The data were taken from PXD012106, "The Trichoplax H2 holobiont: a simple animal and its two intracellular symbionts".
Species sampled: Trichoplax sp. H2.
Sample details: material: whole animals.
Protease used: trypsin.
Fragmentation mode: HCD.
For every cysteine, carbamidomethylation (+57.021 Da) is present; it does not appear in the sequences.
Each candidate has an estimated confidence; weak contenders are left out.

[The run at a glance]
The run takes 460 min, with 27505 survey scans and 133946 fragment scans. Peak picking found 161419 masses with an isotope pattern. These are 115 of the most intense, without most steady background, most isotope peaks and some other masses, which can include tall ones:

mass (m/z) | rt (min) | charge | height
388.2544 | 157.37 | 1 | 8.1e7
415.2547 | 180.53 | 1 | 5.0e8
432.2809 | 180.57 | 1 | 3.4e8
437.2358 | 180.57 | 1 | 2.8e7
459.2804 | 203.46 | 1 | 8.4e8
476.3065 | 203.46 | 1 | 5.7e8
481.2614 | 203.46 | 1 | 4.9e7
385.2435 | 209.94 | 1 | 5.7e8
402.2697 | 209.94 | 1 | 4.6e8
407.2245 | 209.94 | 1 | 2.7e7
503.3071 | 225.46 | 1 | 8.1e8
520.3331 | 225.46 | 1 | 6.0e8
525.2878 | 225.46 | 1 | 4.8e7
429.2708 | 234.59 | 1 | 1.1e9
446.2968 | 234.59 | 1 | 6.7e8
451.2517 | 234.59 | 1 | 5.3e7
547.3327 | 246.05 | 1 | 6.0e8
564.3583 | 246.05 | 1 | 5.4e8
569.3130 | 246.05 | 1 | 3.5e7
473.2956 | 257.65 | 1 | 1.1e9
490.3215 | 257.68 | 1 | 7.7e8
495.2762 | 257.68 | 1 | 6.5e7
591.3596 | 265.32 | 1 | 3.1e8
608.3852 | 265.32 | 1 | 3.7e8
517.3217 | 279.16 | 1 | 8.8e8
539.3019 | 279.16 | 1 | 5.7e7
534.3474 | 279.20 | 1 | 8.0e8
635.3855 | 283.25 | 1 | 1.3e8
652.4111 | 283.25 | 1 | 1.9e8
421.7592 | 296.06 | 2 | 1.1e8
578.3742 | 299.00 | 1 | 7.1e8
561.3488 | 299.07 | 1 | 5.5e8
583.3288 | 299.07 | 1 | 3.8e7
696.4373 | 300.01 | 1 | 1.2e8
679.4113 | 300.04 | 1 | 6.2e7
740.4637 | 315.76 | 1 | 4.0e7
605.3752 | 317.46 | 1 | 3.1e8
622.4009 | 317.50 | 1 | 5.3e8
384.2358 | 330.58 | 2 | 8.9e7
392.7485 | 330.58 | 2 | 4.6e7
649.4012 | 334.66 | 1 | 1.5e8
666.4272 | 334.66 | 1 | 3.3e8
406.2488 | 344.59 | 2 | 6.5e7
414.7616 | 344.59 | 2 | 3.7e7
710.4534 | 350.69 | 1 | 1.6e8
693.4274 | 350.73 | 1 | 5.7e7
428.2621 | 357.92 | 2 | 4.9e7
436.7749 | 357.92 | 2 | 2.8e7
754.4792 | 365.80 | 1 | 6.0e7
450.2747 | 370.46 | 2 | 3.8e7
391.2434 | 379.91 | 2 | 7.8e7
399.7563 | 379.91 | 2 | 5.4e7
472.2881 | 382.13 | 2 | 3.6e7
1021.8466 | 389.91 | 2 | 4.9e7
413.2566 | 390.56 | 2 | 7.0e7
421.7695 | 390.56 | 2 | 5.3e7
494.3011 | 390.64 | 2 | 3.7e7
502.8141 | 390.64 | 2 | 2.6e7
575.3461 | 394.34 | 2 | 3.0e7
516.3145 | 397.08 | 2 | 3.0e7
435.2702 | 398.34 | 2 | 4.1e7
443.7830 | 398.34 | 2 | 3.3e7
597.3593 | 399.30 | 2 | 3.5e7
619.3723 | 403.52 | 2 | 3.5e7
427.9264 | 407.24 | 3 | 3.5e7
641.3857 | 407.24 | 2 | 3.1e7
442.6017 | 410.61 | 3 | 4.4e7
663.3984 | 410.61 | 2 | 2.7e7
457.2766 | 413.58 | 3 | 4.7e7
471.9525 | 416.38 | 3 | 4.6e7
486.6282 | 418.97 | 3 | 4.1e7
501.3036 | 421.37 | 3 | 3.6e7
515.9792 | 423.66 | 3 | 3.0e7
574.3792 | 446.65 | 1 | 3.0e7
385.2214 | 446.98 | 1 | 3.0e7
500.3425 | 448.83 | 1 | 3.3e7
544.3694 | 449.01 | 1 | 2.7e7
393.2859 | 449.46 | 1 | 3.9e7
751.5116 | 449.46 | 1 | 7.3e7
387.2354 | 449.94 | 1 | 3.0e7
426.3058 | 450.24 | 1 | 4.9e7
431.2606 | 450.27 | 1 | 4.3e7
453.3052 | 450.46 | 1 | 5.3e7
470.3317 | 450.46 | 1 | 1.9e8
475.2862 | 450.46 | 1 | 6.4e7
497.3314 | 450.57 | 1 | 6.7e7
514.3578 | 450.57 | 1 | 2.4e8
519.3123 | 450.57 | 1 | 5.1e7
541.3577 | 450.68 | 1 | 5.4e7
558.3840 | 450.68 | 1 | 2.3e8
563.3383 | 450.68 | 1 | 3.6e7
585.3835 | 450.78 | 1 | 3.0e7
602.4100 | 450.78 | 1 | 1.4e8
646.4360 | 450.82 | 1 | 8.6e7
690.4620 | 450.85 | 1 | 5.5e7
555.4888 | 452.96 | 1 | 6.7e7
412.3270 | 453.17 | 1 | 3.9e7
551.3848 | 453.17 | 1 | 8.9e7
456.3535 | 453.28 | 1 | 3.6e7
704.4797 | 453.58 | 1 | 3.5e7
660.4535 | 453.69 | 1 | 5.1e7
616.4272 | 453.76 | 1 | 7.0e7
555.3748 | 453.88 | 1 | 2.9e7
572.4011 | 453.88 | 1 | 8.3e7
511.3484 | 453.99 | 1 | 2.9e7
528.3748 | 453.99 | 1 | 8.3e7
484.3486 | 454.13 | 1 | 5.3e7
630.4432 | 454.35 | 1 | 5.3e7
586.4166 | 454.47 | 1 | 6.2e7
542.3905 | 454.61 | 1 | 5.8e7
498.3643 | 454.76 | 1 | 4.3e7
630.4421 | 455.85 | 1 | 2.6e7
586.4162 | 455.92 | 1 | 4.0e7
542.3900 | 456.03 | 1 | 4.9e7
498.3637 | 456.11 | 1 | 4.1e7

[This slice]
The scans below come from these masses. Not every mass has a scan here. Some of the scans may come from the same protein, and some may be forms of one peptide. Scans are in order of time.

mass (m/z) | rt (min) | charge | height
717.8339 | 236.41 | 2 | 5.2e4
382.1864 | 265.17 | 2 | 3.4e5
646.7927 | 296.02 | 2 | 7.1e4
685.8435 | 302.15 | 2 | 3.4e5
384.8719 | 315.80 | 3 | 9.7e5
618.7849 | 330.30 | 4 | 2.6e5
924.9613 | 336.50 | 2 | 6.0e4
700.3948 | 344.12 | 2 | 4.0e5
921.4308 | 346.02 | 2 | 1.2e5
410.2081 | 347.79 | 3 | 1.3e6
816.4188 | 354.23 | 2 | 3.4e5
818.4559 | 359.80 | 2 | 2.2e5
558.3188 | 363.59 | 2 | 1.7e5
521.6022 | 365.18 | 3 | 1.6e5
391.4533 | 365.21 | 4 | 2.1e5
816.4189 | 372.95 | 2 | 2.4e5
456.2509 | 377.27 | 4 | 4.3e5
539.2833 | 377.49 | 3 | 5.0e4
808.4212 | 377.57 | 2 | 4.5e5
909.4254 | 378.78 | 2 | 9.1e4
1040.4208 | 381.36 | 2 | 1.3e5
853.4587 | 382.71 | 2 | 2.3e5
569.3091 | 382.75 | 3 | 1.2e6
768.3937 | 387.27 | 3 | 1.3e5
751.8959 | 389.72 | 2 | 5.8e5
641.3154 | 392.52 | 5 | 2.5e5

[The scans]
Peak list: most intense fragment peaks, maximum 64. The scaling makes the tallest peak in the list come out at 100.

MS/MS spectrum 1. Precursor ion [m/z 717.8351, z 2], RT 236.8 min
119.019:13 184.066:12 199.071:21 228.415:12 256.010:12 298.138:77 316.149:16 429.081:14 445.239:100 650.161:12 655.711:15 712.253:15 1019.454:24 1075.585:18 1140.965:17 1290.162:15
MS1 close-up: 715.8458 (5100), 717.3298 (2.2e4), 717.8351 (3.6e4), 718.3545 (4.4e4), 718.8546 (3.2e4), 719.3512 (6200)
Possible identities: none found

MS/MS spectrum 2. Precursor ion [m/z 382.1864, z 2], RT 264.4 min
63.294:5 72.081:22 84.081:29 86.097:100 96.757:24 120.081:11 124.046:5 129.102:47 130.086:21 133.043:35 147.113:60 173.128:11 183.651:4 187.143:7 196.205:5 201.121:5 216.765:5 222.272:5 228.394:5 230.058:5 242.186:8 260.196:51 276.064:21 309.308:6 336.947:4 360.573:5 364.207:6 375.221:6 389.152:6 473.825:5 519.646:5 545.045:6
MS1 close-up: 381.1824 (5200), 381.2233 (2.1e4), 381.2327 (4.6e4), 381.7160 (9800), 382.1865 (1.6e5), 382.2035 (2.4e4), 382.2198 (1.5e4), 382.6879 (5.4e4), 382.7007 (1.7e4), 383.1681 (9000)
Possible identities: unidentified

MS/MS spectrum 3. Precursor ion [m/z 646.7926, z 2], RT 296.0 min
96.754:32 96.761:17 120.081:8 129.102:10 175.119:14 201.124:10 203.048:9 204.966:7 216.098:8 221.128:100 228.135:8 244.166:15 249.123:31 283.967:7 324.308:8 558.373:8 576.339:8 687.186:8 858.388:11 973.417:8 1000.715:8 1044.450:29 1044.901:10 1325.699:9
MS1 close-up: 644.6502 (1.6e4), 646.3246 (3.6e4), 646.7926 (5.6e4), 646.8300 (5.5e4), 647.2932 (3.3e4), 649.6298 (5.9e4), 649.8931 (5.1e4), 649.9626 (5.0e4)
Possible identities:
1. TFADDNDERPI - good, 90%
Peak identities:
96.754 32 ?
96.761 17 ?
120.081 8 imm F
129.102 10 ?
175.119 14 ?
201.124 10 ?
203.048 9 ?
204.966 7 ?
216.098 8 ?
221.128 100 a2
228.135 8 ?
244.166 15 ?
249.123 31 b2
283.967 7 ?
324.308 8 ?
558.373 8 ?
576.339 8 ?
687.186 8 ?
858.388 11 y7
973.417 8 y8
1000.715 8 ?
1044.450 29 y9
1044.901 10 ?
1325.699 9 ?

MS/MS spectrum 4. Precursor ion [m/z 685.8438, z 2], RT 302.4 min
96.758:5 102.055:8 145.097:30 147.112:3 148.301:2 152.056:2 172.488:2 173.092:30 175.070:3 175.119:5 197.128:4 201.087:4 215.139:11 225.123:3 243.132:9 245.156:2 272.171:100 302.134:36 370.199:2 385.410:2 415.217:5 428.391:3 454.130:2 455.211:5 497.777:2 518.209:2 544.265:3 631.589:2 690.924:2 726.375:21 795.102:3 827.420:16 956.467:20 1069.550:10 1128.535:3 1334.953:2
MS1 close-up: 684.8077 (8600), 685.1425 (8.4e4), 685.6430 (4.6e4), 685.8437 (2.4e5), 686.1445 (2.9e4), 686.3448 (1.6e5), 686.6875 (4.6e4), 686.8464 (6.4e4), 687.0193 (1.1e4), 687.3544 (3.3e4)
Possible identities:
1. TAEIETPLEDPR - firm, 99%
Peak identities:
96.758 5 ?
102.055 8 imm E
145.097 30 a2
147.112 3 ?
148.301 2 ?
152.056 2 ?
172.488 2 ?
173.092 30 b2
175.070 3 ?
175.119 5 y1
197.128 4 ?
201.087 4 AE internal
215.139 11 EI-CO internal
225.123 3 EI-H2O internal
243.132 9 EI internal
245.156 2 ?
272.171 100 y2
302.134 36 b3
370.199 2 ?
385.410 2 ?
415.217 5 b4
428.391 3 ?
454.130 2 ?
455.211 5 PLED internal
497.777 2 ?
518.209 2 ?
544.265 3 b5
631.589 2 ?
690.924 2 ?
726.375 21 y6
795.102 3 ?
827.420 16 y7
956.467 20 y8
1069.550 10 y9
1128.535 3 ?
1334.953 2 ?

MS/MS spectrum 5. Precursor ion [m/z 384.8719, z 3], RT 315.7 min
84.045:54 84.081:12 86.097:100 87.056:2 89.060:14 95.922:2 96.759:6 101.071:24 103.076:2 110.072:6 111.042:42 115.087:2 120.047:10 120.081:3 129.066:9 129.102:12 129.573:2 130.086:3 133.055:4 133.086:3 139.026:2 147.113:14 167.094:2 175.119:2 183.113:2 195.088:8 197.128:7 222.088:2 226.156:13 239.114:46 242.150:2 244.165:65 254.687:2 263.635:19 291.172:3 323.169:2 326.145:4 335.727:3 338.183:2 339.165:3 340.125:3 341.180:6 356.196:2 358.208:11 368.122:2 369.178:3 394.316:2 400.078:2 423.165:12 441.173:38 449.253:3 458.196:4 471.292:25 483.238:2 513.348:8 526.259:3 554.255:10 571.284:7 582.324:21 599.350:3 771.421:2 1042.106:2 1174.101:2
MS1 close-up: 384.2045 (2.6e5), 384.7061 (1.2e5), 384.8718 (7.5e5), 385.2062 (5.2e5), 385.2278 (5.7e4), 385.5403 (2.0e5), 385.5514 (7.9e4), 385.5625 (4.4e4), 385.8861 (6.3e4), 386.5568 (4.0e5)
Possible identities:
1. THSDIQLNPK - firm, 99%
Peak identities:
84.045 54 imm Q-NH3
84.081 12 imm K-NH3
86.097 100 imm L/I
87.056 2 imm N
89.060 14 ?
95.922 2 ?
96.759 6 ?
101.071 24 imm Q
103.076 2 ?
110.072 6 imm H
111.042 42 ?
115.087 2 ?
120.047 10 ?
120.081 3 ?
129.066 9 ?
129.102 12 y1-H2O
129.573 2 ?
130.086 3 y1-NH3
133.055 4 ?
133.086 3 ?
139.026 2 ?
147.113 14 y1
167.094 2 ?
175.119 2 ?
183.113 2 ?
195.088 8 ?
197.128 7 ?
222.088 2 ?
226.156 13 y2-H2O
239.114 46 b2
242.150 2 IQ internal
244.165 65 y2
254.687 2 ?
263.635 19 ?
291.172 3 ?
323.169 2 ?
326.145 4 b3
335.727 3 ?
338.183 2 ?
339.165 3 ?
340.125 3 HSD internal
341.180 6 y3-NH3
356.196 2 ?
358.208 11 y3
368.122 2 ?
369.178 3 ?
394.316 2 ?
400.078 2 ?
423.165 12 b4-H2O
441.173 38 b4
449.253 3 ?
458.196 4 ?
471.292 25 y4
483.238 2 ?
513.348 8 ?
526.259 3 a5
554.255 10 b5
571.284 7 ?
582.324 21 y5-NH3
599.350 3 y5
771.421 2 ?
1042.106 2 ?
1174.101 2 ?

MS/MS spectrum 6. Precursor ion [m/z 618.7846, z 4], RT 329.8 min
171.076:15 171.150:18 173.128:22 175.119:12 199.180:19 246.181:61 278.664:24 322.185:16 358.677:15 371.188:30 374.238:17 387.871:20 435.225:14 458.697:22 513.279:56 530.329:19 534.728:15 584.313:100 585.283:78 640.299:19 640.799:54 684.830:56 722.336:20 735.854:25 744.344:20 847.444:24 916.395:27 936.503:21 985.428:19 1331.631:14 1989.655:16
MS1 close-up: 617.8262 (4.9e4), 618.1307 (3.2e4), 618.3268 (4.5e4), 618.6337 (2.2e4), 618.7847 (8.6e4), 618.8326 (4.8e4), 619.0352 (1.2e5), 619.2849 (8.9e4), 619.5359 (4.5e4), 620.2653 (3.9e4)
Possible identities:
1. LRNEACGDSTAQGQDSHDGVGAVK - good, 90%
Peak identities:
171.076 15 ?
171.150 18 ?
173.128 22 ?
175.119 12 ?
199.180 19 ?
246.181 61 y2
278.664 24 ?
322.185 16 ?
358.677 15 ?
371.188 30 ?
374.238 17 y4
387.871 20 ?
435.225 14 y9^2
458.697 22 b8^2
513.279 56 b4
530.329 19 y6
534.728 15 ?
584.313 100 b5
585.283 78 y12^2
640.299 19 y13-H2O^2
640.799 54 y13-NH3^2
684.830 56 y14^2
722.336 20 ?
735.854 25 ?
744.344 20 b6
847.444 24 ?
916.395 27 b8
936.503 21 ?
985.428 19 b9-H2O
1331.631 14 ?
1989.655 16 ?

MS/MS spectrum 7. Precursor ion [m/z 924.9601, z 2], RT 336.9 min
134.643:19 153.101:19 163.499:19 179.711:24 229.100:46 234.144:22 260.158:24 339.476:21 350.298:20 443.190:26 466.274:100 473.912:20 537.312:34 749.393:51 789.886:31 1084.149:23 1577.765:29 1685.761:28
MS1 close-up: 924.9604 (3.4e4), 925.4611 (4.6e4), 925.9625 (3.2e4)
Possible identities:
1. ASIPMVDTGDIPDAPPPR - tentative, 60%
Peak identities:
134.643 19 ?
153.101 19 ?
163.499 19 ?
179.711 24 ?
229.100 46 ?
234.144 22 ?
260.158 24 ?
339.476 21 ?
350.298 20 ?
443.190 26 ?
466.274 100 y4
473.912 20 ?
537.312 34 y5
749.393 51 y7
789.886 31 ?
1084.149 23 ?
1577.765 29 b16
1685.761 28 ?

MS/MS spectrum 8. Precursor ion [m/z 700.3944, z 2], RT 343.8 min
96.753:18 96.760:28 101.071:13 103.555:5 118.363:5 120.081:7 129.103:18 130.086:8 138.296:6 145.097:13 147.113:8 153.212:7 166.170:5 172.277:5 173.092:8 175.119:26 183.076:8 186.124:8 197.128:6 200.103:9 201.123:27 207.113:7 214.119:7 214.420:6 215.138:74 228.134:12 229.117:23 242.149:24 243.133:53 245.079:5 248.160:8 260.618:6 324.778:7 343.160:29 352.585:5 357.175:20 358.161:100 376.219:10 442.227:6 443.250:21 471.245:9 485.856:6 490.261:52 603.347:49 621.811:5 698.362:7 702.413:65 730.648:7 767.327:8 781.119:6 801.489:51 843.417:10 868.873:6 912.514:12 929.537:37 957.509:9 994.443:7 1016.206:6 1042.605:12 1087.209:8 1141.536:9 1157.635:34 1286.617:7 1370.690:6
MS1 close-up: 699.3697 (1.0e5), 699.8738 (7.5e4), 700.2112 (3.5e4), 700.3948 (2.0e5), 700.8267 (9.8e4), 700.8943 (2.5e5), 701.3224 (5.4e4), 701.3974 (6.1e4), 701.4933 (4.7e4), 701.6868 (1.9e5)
Possible identities:
1. IEDLQVVLNQTK - firm, 99%
Peak identities:
96.753 18 ?
96.760 28 ?
101.071 13 imm Q
103.555 5 ?
118.363 5 ?
120.081 7 ?
129.103 18 y1-H2O
130.086 8 y1-NH3
138.296 6 ?
145.097 13 ?
147.113 8 y1
153.212 7 ?
166.170 5 ?
172.277 5 ?
173.092 8 ?
175.119 26 ?
183.076 8 ?
186.124 8 ?
197.128 6 ?
200.103 9 ?
201.123 27 DL-CO internal
207.113 7 ?
214.119 7 ?
214.420 6 ?
215.138 74 a2
228.134 12 QV internal
229.117 23 DL internal
242.149 24 LQ internal
243.133 53 b2
245.079 5 ?
248.160 8 y2
260.618 6 ?
324.778 7 ?
343.160 29 ?
352.585 5 ?
357.175 20 DLQ internal
358.161 100 b3
376.219 10 y3
442.227 6 ?
443.250 21 a4
471.245 9 b4
485.856 6 ?
490.261 52 y4
603.347 49 y5
621.811 5 ?
698.362 7 b6
702.413 65 y6
730.648 7 ?
767.327 8 ?
781.119 6 ?
801.489 51 y7
843.417 10 ?
868.873 6 ?
912.514 12 y8-NH3
929.537 37 y8
957.509 9 ?
994.443 7 ?
1016.206 6 ?
1042.605 12 ?
1087.209 8 ?
1141.536 9 ?
1157.635 34 y10
1286.617 7 ?
1370.690 6 ?

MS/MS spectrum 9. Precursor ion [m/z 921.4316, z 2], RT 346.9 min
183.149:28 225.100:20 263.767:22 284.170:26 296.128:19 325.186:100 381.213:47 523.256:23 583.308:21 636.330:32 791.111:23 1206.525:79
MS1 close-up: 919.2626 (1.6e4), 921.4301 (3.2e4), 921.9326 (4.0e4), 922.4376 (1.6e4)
Possible identities:
1. [Gln->pyro-Glu]-QSPINLDTSEEVFDHK - good, 90%
Peak identities:
183.149 28 ?
225.100 20 ?
263.767 22 ?
284.170 26 y2
296.128 19 b3
325.186 100 PIN internal
381.213 47 ?
523.256 23 b5
583.308 21 ?
636.330 32 b6
791.111 23 ?
1206.525 79 y10

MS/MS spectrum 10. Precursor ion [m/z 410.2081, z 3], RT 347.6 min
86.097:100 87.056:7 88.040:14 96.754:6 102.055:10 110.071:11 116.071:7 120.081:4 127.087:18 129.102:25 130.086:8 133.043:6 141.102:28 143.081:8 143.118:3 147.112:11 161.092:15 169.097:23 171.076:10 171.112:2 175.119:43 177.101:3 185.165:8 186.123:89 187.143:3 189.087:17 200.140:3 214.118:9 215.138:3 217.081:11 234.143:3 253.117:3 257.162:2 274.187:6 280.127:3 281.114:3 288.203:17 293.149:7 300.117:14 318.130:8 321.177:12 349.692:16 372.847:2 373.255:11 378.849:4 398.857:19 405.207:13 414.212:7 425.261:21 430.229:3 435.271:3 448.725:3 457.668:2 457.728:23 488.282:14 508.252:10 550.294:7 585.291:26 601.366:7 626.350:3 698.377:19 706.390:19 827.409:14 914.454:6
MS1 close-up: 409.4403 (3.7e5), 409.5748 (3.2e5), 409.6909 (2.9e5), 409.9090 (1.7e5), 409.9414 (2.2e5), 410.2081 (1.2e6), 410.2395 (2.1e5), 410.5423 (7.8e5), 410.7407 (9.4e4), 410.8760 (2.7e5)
Possible identities:
1. NVTSELCHIR - firm, 99%
Peak identities:
86.097 100 imm L/I
87.056 7 a1
88.040 14 ?
96.754 6 ?
102.055 10 imm E
110.071 11 imm H
116.071 7 ?
120.081 4 ?
127.087 18 ?
129.102 25 ?
130.086 8 ?
133.043 6 imm C(cam)
141.102 28 ?
143.081 8 ?
143.118 3 ?
147.112 11 ?
161.092 15 TS-CO internal
169.097 23 ?
171.076 10 TS-H2O internal
171.112 2 ?
175.119 43 y1
177.101 3 ?
185.165 8 ?
186.123 89 a2
187.143 3 ?
189.087 17 TS internal
200.140 3 ?
214.118 9 b2
215.138 3 ?
217.081 11 SE internal
234.143 3 ?
253.117 3 ?
257.162 2 ?
274.187 6 ?
280.127 3 ?
281.114 3 ?
288.203 17 y2
293.149 7 y4^2
300.117 14 TSE-H2O internal
318.130 8 TSE internal
321.177 12 ?
349.692 16 y5^2
372.847 2 ?
373.255 11 ?
378.849 4 ?
398.857 19 ?
405.207 13 y6-H2O^2
414.212 7 y6^2
425.261 21 y3
430.229 3 ?
435.271 3 ?
448.725 3 y7-H2O^2
457.668 2 ?
457.728 23 y7^2
488.282 14 ?
508.252 10 y8^2
550.294 7 ?
585.291 26 y4
601.366 7 ?
626.350 3 ?
698.377 19 y5
706.390 19 ?
827.409 14 ?
914.454 6 y7
Probably mixed in: TEKAPVIDVVR, charge 3, m/z 409.57; its peaks: 274.187 -> y2, 373.255 -> y3, 430.229 -> b4, 488.282 -> y4, 601.366 -> y5, 626.350 -> b6

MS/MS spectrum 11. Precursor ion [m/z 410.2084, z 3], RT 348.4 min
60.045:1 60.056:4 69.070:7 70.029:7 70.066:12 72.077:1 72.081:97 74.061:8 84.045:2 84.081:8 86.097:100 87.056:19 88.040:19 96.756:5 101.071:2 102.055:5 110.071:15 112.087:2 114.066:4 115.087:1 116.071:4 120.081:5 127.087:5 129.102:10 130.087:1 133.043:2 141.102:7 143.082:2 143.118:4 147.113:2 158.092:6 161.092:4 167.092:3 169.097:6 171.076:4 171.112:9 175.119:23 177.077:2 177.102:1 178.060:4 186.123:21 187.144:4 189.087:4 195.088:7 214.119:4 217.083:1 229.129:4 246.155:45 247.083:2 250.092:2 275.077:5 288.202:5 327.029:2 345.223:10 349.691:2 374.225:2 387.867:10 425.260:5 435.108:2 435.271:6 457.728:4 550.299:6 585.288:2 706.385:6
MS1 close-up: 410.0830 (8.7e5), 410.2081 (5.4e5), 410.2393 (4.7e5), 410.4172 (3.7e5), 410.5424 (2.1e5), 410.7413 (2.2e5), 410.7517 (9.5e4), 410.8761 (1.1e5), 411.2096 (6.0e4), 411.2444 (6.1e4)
Same precursor as scan 10. The peaks in common include that scan's b2, y1, y2, y3, y4, y5^2 and y7^2.
Possible identities:
1. NVTSELCHIR - firm, 99%
Peak identities:
60.045 1 imm S
60.056 4 ?
69.070 7 ?
70.029 7 ?
70.066 12 ?
72.077 1 ?
72.081 97 imm V
74.061 8 imm T
84.045 2 imm E-H2O
84.081 8 ?
86.097 100 imm L/I
87.056 19 a1
88.040 19 ?
96.756 5 ?
101.071 2 ?
102.055 5 imm E
110.071 15 imm H
112.087 2 imm R-NH3
114.066 4 ?
115.087 1 ?
116.071 4 ?
120.081 5 ?
127.087 5 ?
129.102 10 ?
130.087 1 ?
133.043 2 imm C(cam)
141.102 7 ?
143.082 2 ?
143.118 4 ?
147.113 2 ?
158.092 6 y1-NH3
161.092 4 TS-CO internal
167.092 3 ?
169.097 6 ?
171.076 4 TS-H2O internal
171.112 9 ?
175.119 23 y1
177.077 2 ?
177.102 1 ?
178.060 4 ?
186.123 21 a2
187.144 4 ?
189.087 4 TS internal
195.088 7 ?
214.119 4 b2
217.083 1 SE internal
229.129 4 ?
246.155 45 ?
247.083 2 ?
250.092 2 ?
275.077 5 ?
288.202 5 y2
327.029 2 ?
345.223 10 ?
349.691 2 y5^2
374.225 2 ?
387.867 10 ?
425.260 5 y3
435.108 2 ?
435.271 6 ?
457.728 4 y7^2
550.299 6 ?
585.288 2 y4
706.385 6 ?

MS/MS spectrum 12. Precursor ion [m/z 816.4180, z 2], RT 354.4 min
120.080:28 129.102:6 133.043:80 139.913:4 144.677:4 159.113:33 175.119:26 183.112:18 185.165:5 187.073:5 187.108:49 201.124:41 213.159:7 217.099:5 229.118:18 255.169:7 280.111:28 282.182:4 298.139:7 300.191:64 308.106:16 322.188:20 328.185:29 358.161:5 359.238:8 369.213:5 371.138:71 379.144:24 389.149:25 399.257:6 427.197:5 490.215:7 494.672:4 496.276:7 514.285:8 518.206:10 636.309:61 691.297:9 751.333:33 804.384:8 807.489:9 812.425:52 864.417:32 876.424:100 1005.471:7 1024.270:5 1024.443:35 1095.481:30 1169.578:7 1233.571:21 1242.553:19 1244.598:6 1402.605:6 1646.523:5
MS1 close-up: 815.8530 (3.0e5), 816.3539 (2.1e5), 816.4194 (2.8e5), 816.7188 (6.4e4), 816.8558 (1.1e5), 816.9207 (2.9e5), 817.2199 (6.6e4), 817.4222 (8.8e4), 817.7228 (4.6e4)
Possible identities:
1. SVLVDLEPGTM[Oxidation]DAIR - firm, 98%
Peak identities:
120.080 28 ?
129.102 6 ?
133.043 80 ?
139.913 4 ?
144.677 4 ?
159.113 33 a2
175.119 26 y1
183.112 18 ?
185.165 5 ?
187.073 5 ?
187.108 49 b2
201.124 41 ?
213.159 7 ?
217.099 5 ?
229.118 18 ?
255.169 7 ?
280.111 28 ?
282.182 4 b3-H2O
298.139 7 ?
300.191 64 b3
308.106 16 ?
322.188 20 ?
328.185 29 LVD internal
358.161 5 DLE internal
359.238 8 y3
369.213 5 ?
371.138 71 ?
379.144 24 ?
389.149 25 ?
399.257 6 b4
427.197 5 ?
490.215 7 ?
494.672 4 ?
496.276 7 b5-H2O
514.285 8 b5
518.206 10 ?
636.309 61 ?
691.297 9 ?
751.333 33 ?
804.384 8 ?
807.489 9 ?
812.425 52 y8-CH4SO
864.417 32 ?
876.424 100 y8
1005.471 7 y9
1024.270 5 ?
1024.443 35 ?
1095.481 30 ?
1169.578 7 y11-CH4SO
1233.571 21 y11
1242.553 19 ?
1244.598 6 ?
1402.605 6 ?
1646.523 5 ?
Probably mixed in: EVCFACIDGQEFR, charge 2, m/z 815.85; its peaks: 229.118 -> b2, 322.188 -> y2, 389.149 -> b3, 636.309 -> y5, 751.333 -> y6, 864.417 -> y7, 1024.443 -> y8, 1095.481 -> y9, 1242.553 -> y10

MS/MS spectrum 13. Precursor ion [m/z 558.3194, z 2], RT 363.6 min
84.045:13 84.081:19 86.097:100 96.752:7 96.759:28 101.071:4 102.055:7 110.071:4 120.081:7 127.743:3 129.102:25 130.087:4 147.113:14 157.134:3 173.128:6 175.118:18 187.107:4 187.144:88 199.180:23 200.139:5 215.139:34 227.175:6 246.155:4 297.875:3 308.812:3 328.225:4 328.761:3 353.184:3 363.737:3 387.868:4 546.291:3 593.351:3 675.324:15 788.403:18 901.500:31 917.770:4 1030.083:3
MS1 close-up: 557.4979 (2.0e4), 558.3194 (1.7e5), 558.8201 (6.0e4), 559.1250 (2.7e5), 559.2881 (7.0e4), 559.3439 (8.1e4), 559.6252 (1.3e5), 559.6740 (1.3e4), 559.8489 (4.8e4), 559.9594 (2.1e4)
Possible identities:
1. TILLEEIER - firm, 99%
Peak identities:
84.045 13 imm E-H2O
84.081 19 ?
86.097 100 imm L/I
96.752 7 ?
96.759 28 ?
101.071 4 ?
102.055 7 imm E
110.071 4 ?
120.081 7 ?
127.743 3 ?
129.102 25 ?
130.087 4 ?
147.113 14 ?
157.134 3 ?
173.128 6 ?
175.118 18 y1
187.107 4 ?
187.144 88 a2
199.180 23 IL-CO internal
200.139 5 ?
215.139 34 b2
227.175 6 IL internal
246.155 4 ?
297.875 3 ?
308.812 3 ?
328.225 4 b3
328.761 3 ?
353.184 3 ?
363.737 3 ?
387.868 4 ?
546.291 3 y4
593.351 3 ?
675.324 15 y5
788.403 18 y6
901.500 31 y7
917.770 4 ?
1030.083 3 ?

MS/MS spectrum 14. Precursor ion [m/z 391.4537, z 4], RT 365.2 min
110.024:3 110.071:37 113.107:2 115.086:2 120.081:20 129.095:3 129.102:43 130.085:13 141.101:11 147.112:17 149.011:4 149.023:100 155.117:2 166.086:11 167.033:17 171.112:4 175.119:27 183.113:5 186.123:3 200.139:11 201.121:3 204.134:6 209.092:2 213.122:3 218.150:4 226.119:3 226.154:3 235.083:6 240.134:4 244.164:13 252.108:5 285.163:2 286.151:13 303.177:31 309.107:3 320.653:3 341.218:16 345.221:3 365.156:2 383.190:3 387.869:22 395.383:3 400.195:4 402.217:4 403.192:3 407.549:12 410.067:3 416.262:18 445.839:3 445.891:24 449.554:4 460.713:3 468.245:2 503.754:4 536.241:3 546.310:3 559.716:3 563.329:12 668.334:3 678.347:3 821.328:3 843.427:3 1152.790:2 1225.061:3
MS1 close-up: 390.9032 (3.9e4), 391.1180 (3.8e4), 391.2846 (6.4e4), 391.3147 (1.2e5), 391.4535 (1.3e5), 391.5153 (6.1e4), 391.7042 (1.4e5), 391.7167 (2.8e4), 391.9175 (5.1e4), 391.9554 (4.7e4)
Possible identities:
1. NIDEREKDFLQR - firm, 99%
Peak identities:
110.024 3 ?
110.071 37 ?
113.107 2 ?
115.086 2 ?
120.081 20 imm F
129.095 3 ?
129.102 43 ?
130.085 13 ?
141.101 11 ?
147.112 17 ?
149.011 4 ?
149.023 100 ?
155.117 2 ?
166.086 11 ?
167.033 17 ?
171.112 4 ?
175.119 27 y1
183.113 5 ?
186.123 3 ?
200.139 11 a2
201.121 3 ?
204.134 6 ?
209.092 2 ?
213.122 3 ?
218.150 4 ?
226.119 3 ?
226.154 3 ?
235.083 6 ?
240.134 4 ?
244.164 13 ?
252.108 5 ?
285.163 2 ?
286.151 13 y2-NH3
303.177 31 y2
309.107 3 ?
320.653 3 ?
341.218 16 ?
345.221 3 ?
365.156 2 ?
383.190 3 b9^3
387.869 22 ?
395.383 3 ?
400.195 4 ?
402.217 4 ?
403.192 3 ?
407.549 12 y9^3
410.067 3 ?
416.262 18 y3
445.839 3 ?
445.891 24 y10^3
449.554 4 ?
460.713 3 ?
468.245 2 y7^2
503.754 4 ?
536.241 3 ?
546.310 3 y8^2
559.716 3 ?
563.329 12 y4
668.334 3 y10^2
678.347 3 y5
821.328 3 ?
843.427 3 ?
1152.790 2 ?
1225.061 3 ?

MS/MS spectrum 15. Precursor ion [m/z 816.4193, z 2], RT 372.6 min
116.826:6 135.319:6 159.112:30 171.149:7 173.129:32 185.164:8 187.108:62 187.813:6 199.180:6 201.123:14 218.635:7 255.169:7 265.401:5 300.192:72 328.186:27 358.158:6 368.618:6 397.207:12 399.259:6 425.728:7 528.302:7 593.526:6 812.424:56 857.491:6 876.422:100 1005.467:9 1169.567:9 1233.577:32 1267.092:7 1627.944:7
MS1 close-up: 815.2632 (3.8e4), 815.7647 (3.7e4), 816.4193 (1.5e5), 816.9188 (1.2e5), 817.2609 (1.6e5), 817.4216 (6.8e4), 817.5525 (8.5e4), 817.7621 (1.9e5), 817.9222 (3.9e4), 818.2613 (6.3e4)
The same precursor as scan 12, but 18 min later. The peaks in common include that scan's b2, b3, b4, y8, y9 and y11.
Possible identities:
1. SVLVDLEPGTM[Oxidation]DAIR - good, 90%
Peak identities:
116.826 6 ?
135.319 6 ?
159.112 30 a2
171.149 7 ?
173.129 32 ?
185.164 8 ?
187.108 62 b2
187.813 6 ?
199.180 6 ?
201.123 14 ?
218.635 7 ?
255.169 7 ?
265.401 5 ?
300.192 72 b3
328.186 27 LVD internal
358.158 6 DLE internal
368.618 6 ?
397.207 12 LEPG internal
399.259 6 b4
425.728 7 ?
528.302 7 ?
593.526 6 ?
812.424 56 y8-CH4SO
857.491 6 ?
876.422 100 y8
1005.467 9 y9
1169.567 9 ?
1233.577 32 y11
1267.092 7 ?
1627.944 7 ?

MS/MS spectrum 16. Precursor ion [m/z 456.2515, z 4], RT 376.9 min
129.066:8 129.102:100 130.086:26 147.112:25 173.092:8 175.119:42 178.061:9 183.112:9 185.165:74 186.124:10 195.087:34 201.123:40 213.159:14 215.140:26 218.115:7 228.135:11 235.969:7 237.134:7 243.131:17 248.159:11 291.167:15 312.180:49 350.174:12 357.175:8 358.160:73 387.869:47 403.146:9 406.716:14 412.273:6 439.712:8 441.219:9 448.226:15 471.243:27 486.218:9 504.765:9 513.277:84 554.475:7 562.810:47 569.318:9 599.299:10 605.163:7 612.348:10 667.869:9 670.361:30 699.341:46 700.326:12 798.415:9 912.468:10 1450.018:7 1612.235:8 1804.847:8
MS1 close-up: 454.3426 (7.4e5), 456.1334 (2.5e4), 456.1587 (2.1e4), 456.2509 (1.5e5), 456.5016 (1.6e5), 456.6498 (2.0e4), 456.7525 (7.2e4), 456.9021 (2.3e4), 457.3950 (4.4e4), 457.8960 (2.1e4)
Against scan 8, this peptide measures about 422.20 Da heavier. Shared peaks include scan 8's b2, b3 and b4. Shifted by that mass: scan 8's y1 to 569.318 (y4 here), y2 to 670.361 (y5 here), y3 to 798.415 (y6 here), y4 to 912.468 (y7 here).
Possible identities:
1. IEDLQVVLNQTKEHR - firm, 99%
Peak identities:
129.066 8 ?
129.102 100 ?
130.086 26 ?
147.112 25 ?
173.092 8 ?
175.119 42 y1
178.061 9 ?
183.112 9 ?
185.165 74 VL-CO internal
186.124 10 ?
195.087 34 ?
201.123 40 ?
213.159 14 VL internal
215.140 26 a2
218.115 7 ?
228.135 11 QV internal
235.969 7 ?
237.134 7 ?
243.131 17 b2
248.159 11 ?
291.167 15 ?
312.180 49 y2
350.174 12 ?
357.175 8 DLQ internal
358.160 73 b3
387.869 47 ?
403.146 9 ?
406.716 14 ?
412.273 6 ?
439.712 8 ?
441.219 9 y3
448.226 15 y7-NH3^2
471.243 27 b4
486.218 9 EDLQ internal
504.765 9 y8-NH3^2
513.277 84 y8^2
554.475 7 ?
562.810 47 y9^2
569.318 9 y4
599.299 10 b5
605.163 7 ?
612.348 10 y10^2
667.869 9 y11-NH3^2
670.361 30 y5
699.341 46 ?
700.326 12 ?
798.415 9 y6
912.468 10 y7
1450.018 7 ?
1612.235 8 ?
1804.847 8 ?

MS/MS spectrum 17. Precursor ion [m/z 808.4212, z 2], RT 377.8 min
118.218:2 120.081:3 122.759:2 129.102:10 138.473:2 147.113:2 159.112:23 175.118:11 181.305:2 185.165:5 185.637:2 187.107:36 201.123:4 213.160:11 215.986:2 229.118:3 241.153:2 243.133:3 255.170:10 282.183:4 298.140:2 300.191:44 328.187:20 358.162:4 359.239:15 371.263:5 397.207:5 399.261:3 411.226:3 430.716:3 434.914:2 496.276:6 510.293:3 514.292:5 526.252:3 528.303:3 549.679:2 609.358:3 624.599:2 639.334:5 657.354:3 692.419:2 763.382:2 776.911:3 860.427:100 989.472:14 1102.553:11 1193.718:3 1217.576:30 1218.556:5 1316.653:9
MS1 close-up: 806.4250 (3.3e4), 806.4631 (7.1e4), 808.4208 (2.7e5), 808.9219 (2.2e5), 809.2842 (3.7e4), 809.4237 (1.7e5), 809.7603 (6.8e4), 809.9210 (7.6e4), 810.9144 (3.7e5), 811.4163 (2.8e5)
Against scan 12, this peptide measures about 15.99 Da lighter. Shared peaks include that scan's b2, b3, b4, b5, y1 and y3. Shifted by that mass: that scan's y8 to 860.427, y9 to 989.472, y11 to 1217.576.
Possible identities:
1. SVLVDLEPGTMDAIR - firm, 99%
Peak identities:
118.218 2 ?
120.081 3 ?
122.759 2 ?
129.102 10 ?
138.473 2 ?
147.113 2 ?
159.112 23 a2
175.118 11 y1
181.305 2 ?
185.165 5 VL-CO internal
185.637 2 ?
187.107 36 b2
201.123 4 DL-CO internal
213.160 11 VL internal
215.986 2 ?
229.118 3 DL internal
241.153 2 ?
243.133 3 LE internal
255.170 10 ?
282.183 4 b3-H2O
298.140 2 ?
300.191 44 b3
328.187 20 LVD internal
358.162 4 DLE internal
359.239 15 y3
371.263 5 a4
397.207 5 LEPG internal
399.261 3 b4
411.226 3 ?
430.716 3 y8^2
434.914 2 ?
496.276 6 b5-H2O
510.293 3 ?
514.292 5 b5
526.252 3 ?
528.303 3 ?
549.679 2 ?
609.358 3 b6-H2O
624.599 2 ?
639.334 5 ?
657.354 3 ?
692.419 2 ?
763.382 2 y7
776.911 3 ?
860.427 100 y8
989.472 14 y9
1102.553 11 y10
1193.718 3 ?
1217.576 30 y11
1218.556 5 ?
1316.653 9 y12

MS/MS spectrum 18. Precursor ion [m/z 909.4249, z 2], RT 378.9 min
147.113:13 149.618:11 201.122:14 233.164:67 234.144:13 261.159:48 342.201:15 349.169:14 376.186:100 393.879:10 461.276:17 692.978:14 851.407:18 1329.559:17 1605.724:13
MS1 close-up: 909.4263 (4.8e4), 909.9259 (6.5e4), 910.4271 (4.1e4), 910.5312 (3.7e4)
Possible identities:
1. FLDLFDSENSTSIDSK - good, 90%
Peak identities:
147.113 13 y1
149.618 11 ?
201.122 14 SI internal
233.164 67 a2
234.144 13 y2
261.159 48 b2
342.201 15 LDL internal
349.169 14 y3
376.186 100 b3
393.879 10 ?
461.276 17 ?
692.978 14 ?
851.407 18 y8
1329.559 17 y12
1605.724 13 ?

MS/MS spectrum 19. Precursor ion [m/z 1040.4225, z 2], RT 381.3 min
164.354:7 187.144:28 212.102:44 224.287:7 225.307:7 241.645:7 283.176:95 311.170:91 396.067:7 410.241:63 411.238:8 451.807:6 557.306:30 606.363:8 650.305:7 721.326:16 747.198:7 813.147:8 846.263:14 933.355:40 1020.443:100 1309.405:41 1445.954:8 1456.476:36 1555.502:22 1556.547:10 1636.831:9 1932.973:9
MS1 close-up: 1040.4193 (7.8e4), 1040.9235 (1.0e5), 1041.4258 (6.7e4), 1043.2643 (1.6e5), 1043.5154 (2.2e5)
Possible identities: unknown

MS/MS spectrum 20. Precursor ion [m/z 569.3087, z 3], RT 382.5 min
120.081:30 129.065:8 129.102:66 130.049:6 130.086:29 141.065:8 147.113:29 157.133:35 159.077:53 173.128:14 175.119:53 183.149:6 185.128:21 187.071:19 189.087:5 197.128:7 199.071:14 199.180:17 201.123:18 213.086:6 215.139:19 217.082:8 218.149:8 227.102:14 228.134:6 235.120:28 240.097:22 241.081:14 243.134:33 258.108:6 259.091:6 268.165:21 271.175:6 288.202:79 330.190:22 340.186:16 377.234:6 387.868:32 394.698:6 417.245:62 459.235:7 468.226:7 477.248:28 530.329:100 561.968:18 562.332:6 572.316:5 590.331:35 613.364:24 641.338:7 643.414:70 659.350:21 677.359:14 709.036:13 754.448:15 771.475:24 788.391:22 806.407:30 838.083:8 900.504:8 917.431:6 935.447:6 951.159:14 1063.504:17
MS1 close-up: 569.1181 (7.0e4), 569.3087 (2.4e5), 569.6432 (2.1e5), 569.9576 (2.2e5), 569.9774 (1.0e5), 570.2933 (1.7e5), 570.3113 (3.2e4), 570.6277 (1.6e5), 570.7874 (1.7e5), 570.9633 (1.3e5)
Possible identities:
1. HPIEISEEQLLEIR - firm, 99%
Peak identities:
120.081 30 ?
129.065 8 ?
129.102 66 ?
130.049 6 ?
130.086 29 ?
141.065 8 ?
147.113 29 ?
157.133 35 ?
159.077 53 ?
173.128 14 IS-CO internal
175.119 53 y1
183.149 6 ?
185.128 21 ?
187.071 19 ?
189.087 5 SE-CO internal
197.128 7 ?
199.071 14 SE-H2O internal
199.180 17 ?
201.123 18 IS internal
213.086 6 ?
215.139 19 IE-CO internal
217.082 8 SE internal
218.149 8 ?
227.102 14 ?
228.134 6 ?
235.120 28 b2
240.097 22 EQ-H2O internal
241.081 14 EE-H2O internal
243.134 33 IE internal
258.108 6 EQ internal
259.091 6 EE internal
268.165 21 ?
271.175 6 y2-NH3
288.202 79 y2
330.190 22 b3-H2O
340.186 16 PIE internal
377.234 6 y6-H2O^2
387.868 32 ?
394.698 6 b7-H2O^2
417.245 62 y3
459.235 7 b4-H2O
468.226 7 b8^2
477.248 28 b4
530.329 100 y4
561.968 18 ?
562.332 6 a5
572.316 5 b5-H2O
590.331 35 b5
613.364 24 ?
641.338 7 ?
643.414 70 y5
659.350 21 b6-H2O
677.359 14 b6
709.036 13 ?
754.448 15 y6-NH3
771.475 24 y6
788.391 22 b7-H2O
806.407 30 b7
838.083 8 ?
900.504 8 y7
917.431 6 b8-H2O
935.447 6 b8
951.159 14 ?
1063.504 17 b9

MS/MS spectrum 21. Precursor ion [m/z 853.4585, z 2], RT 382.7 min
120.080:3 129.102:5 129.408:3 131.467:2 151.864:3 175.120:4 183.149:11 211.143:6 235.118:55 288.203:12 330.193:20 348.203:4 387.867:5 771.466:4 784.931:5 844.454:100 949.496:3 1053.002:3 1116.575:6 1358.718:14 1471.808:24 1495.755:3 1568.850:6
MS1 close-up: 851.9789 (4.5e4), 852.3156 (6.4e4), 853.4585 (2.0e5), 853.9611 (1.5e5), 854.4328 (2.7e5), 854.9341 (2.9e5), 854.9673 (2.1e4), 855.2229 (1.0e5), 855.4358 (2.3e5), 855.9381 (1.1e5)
The same neutral mass as scan 20, in a different charge state and at about the same time. The peaks in common include scan 20's b2, y1, y2 and y6.
Possible identities:
1. HPIEISEEQLLEIR - firm, 99%
Peak identities:
120.080 3 ?
129.102 5 ?
129.408 3 ?
131.467 2 ?
151.864 3 ?
175.120 4 y1
183.149 11 PI-CO internal
211.143 6 PI internal
235.118 55 b2
288.203 12 y2
330.193 20 b3-H2O
348.203 4 b3
387.867 5 ?
771.466 4 y6
784.931 5 y13^2
844.454 100 parent-H2O^2
949.496 3 ?
1053.002 3 ?
1116.575 6 y9
1358.718 14 y11
1471.808 24 y12
1495.755 3 ?
1568.850 6 y13

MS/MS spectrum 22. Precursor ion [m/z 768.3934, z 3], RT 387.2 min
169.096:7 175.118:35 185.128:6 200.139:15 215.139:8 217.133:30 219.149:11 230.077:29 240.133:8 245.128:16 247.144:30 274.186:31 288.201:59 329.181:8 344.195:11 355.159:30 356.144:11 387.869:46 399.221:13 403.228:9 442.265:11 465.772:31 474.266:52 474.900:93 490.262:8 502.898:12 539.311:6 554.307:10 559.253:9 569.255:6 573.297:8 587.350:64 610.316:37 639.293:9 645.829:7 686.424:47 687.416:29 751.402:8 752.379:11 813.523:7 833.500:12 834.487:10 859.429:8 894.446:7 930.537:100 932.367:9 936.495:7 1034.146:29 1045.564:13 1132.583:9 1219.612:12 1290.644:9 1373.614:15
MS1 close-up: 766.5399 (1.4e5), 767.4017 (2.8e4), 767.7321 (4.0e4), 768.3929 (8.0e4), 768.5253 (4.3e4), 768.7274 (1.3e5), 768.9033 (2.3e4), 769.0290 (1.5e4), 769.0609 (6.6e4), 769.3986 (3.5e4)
Possible identities:
1. AKELPAADFGGNSDPFVIAEVR - firm, 99%
Peak identities:
169.096 7 PA internal
175.118 35 y1
185.128 6 IA internal
200.139 15 b2
215.139 8 ?
217.133 30 PF-CO internal
219.149 11 FV-CO internal
230.077 29 ?
240.133 8 PAA internal
245.128 16 PF internal
247.144 30 FV internal
274.186 31 y2
288.201 59 ?
329.181 8 b3
344.195 11 PFV internal
355.159 30 PAAD internal
356.144 11 ?
387.869 46 ?
399.221 13 ?
403.228 9 y3
442.265 11 b4
465.772 31 y8^2
474.266 52 y4
474.900 93 ?
490.262 8 ?
502.898 12 ?
539.311 6 b5
554.307 10 ?
559.253 9 ?
569.255 6 ?
573.297 8 ?
587.350 64 y5
610.316 37 ?
639.293 9 ?
645.829 7 ?
686.424 47 y6
687.416 29 ?
751.402 8 ?
752.379 11 ?
813.523 7 ?
833.500 12 ?
834.487 10 ?
859.429 8 ?
894.446 7 ?
930.537 100 y8
932.367 9 ?
936.495 7 ?
1034.146 29 ?
1045.564 13 y9
1132.583 9 ?
1219.612 12 ?
1290.644 9 ?
1373.614 15 ?

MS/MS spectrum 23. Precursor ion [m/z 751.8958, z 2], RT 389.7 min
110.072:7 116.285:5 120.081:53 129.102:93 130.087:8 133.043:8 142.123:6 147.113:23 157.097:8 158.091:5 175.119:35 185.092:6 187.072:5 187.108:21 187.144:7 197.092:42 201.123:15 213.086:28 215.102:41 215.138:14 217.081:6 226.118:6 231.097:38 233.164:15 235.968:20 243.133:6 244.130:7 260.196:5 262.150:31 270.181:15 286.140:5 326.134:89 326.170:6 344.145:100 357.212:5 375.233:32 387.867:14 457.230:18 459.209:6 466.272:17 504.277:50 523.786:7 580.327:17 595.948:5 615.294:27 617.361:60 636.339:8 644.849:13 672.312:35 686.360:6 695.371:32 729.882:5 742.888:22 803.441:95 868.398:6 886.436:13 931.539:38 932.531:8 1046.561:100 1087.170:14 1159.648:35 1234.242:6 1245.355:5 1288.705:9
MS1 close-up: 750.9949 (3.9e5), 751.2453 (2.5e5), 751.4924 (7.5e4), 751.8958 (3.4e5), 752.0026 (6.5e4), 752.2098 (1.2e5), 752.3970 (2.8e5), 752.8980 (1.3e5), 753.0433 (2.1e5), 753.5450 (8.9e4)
Possible identities:
1. [Acetyl]-ATEIDKWIEISR - firm, 99%
Peak identities:
110.072 7 ?
116.285 5 ?
120.081 53 ?
129.102 93 ?
130.087 8 ?
133.043 8 ?
142.123 6 ?
147.113 23 ?
157.097 8 ?
158.091 5 y1-NH3
175.119 35 y1
185.092 6 ?
187.072 5 ?
187.108 21 a2
187.144 7 ?
197.092 42 b2-H2O
201.123 15 IS internal
213.086 28 TE-H2O internal
215.102 41 b2
215.138 14 EI-CO internal
217.081 6 ?
226.118 6 ?
231.097 38 TE internal
233.164 15 ?
235.968 20 ?
243.133 6 EI internal
244.130 7 DK internal
260.196 5 ?
262.150 31 y2
270.181 15 ?
286.140 5 ?
326.134 89 b3-H2O
326.170 6 ?
344.145 100 b3
357.212 5 IDK internal
375.233 32 y3
387.867 14 ?
457.230 18 b4
459.209 6 TEID internal
466.272 17 y7^2
504.277 50 y4
523.786 7 y8^2
580.327 17 y9^2
595.948 5 ?
615.294 27 ?
617.361 60 y5
636.339 8 y10-NH3^2
644.849 13 y10^2
672.312 35 ?
686.360 6 ?
695.371 32 y11^2
729.882 5 ?
742.888 22 parent-H2O^2
803.441 95 y6
868.398 6 ?
886.436 13 b7
931.539 38 y7
932.531 8 ?
1046.561 100 y8
1087.170 14 ?
1159.648 35 y9
1234.242 6 ?
1245.355 5 ?
1288.705 9 ?

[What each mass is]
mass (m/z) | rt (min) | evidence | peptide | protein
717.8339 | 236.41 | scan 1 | unlabelled | -
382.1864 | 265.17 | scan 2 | unlabelled | -
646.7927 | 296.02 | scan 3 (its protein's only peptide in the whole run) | TFADDNDERPI | Phosphatidic acid phosphatase type 2/haloperoxidase domain-containing protein (B3S2K5) (rests on one peptide)
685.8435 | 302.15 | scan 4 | TAEIETPLEDPR | V-type proton ATPase subunit a (B3RPL7)
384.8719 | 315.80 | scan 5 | THSDIQLNPK | V-type proton ATPase subunit a (B3RPL7)
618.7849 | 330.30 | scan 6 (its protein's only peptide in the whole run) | LRNEACGDSTAQGQDSHDGVGAVK | CARD domain-containing protein (B3S613) (rests on one peptide)
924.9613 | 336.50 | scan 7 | ASIPMVDTGDIPDAPPPR (uncertain) | V-type proton ATPase subunit a (B3RPL7), if the peptide is right
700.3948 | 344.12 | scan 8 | IEDLQVVLNQTK | V-type proton ATPase subunit a (B3RPL7)
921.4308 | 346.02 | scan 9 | [Gln->pyro-Glu]-QSPINLDTSEEVFDHK | Carbonic anhydrase (B3RXW0)
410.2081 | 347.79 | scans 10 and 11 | NVTSELCHIR | Carbonic anhydrase (B3RXW0)
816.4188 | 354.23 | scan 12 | SVLVDLEPGTM[Oxidation]DAIR | Tubulin beta chain (B3RS67)
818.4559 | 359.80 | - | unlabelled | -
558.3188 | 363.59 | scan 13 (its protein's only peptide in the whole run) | TILLEEIER | polynucleotide adenylyltransferase (B3S6L9) (rests on one peptide)
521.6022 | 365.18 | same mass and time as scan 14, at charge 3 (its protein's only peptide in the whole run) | NIDEREKDFLQR | Presequence translocated-associated motor subunit PAM17, mitochondrial (B3RX92) (rests on one peptide)
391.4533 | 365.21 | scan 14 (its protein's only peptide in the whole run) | NIDEREKDFLQR | Presequence translocated-associated motor subunit PAM17, mitochondrial (B3RX92) (rests on one peptide)
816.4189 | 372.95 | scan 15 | SVLVDLEPGTM[Oxidation]DAIR | Tubulin beta chain (B3RS67)
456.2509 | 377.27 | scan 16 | IEDLQVVLNQTKEHR | V-type proton ATPase subunit a (B3RPL7)
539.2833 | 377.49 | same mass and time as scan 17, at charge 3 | SVLVDLEPGTMDAIR | Tubulin beta chain (B3RS67)
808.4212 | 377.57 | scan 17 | SVLVDLEPGTMDAIR | Tubulin beta chain (B3RS67)
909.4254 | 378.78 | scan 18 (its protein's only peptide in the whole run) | FLDLFDSENSTSIDSK | Serine/threonine-protein kinase TOR (B3RZI2) (rests on one peptide)
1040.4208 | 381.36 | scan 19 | unlabelled | -
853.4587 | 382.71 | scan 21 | HPIEISEEQLLEIR | Carbonic anhydrase (B3RXW0)
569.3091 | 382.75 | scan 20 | HPIEISEEQLLEIR | Carbonic anhydrase (B3RXW0)
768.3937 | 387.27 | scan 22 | AKELPAADFGGNSDPFVIAEVR | C2 domain-containing protein (B3S861)
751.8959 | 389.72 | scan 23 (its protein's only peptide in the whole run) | [Acetyl]-ATEIDKWIEISR | Serine/threonine-protein phosphatase (B3S627) (rests on one peptide)
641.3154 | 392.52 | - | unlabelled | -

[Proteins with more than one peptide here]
- Scans 4, 5, 8 and 16: 4 peptides of V-type proton ATPase subunit a (TRIADDRAFT_63669, B3RPL7, Trichoplax adhaerens). These scans cover residues 205-216, 271-285 and 498-507 of its 836 residues. Scan 7 may belong here too.
- Scans 9, 10, 11, 20 and 21: 3 peptides of Carbonic anhydrase (TRIADDRAFT_63940, B3RXW0, Trichoplax adhaerens). These scans cover residues 23-38, 154-163 and 213-226 of its 256 residues.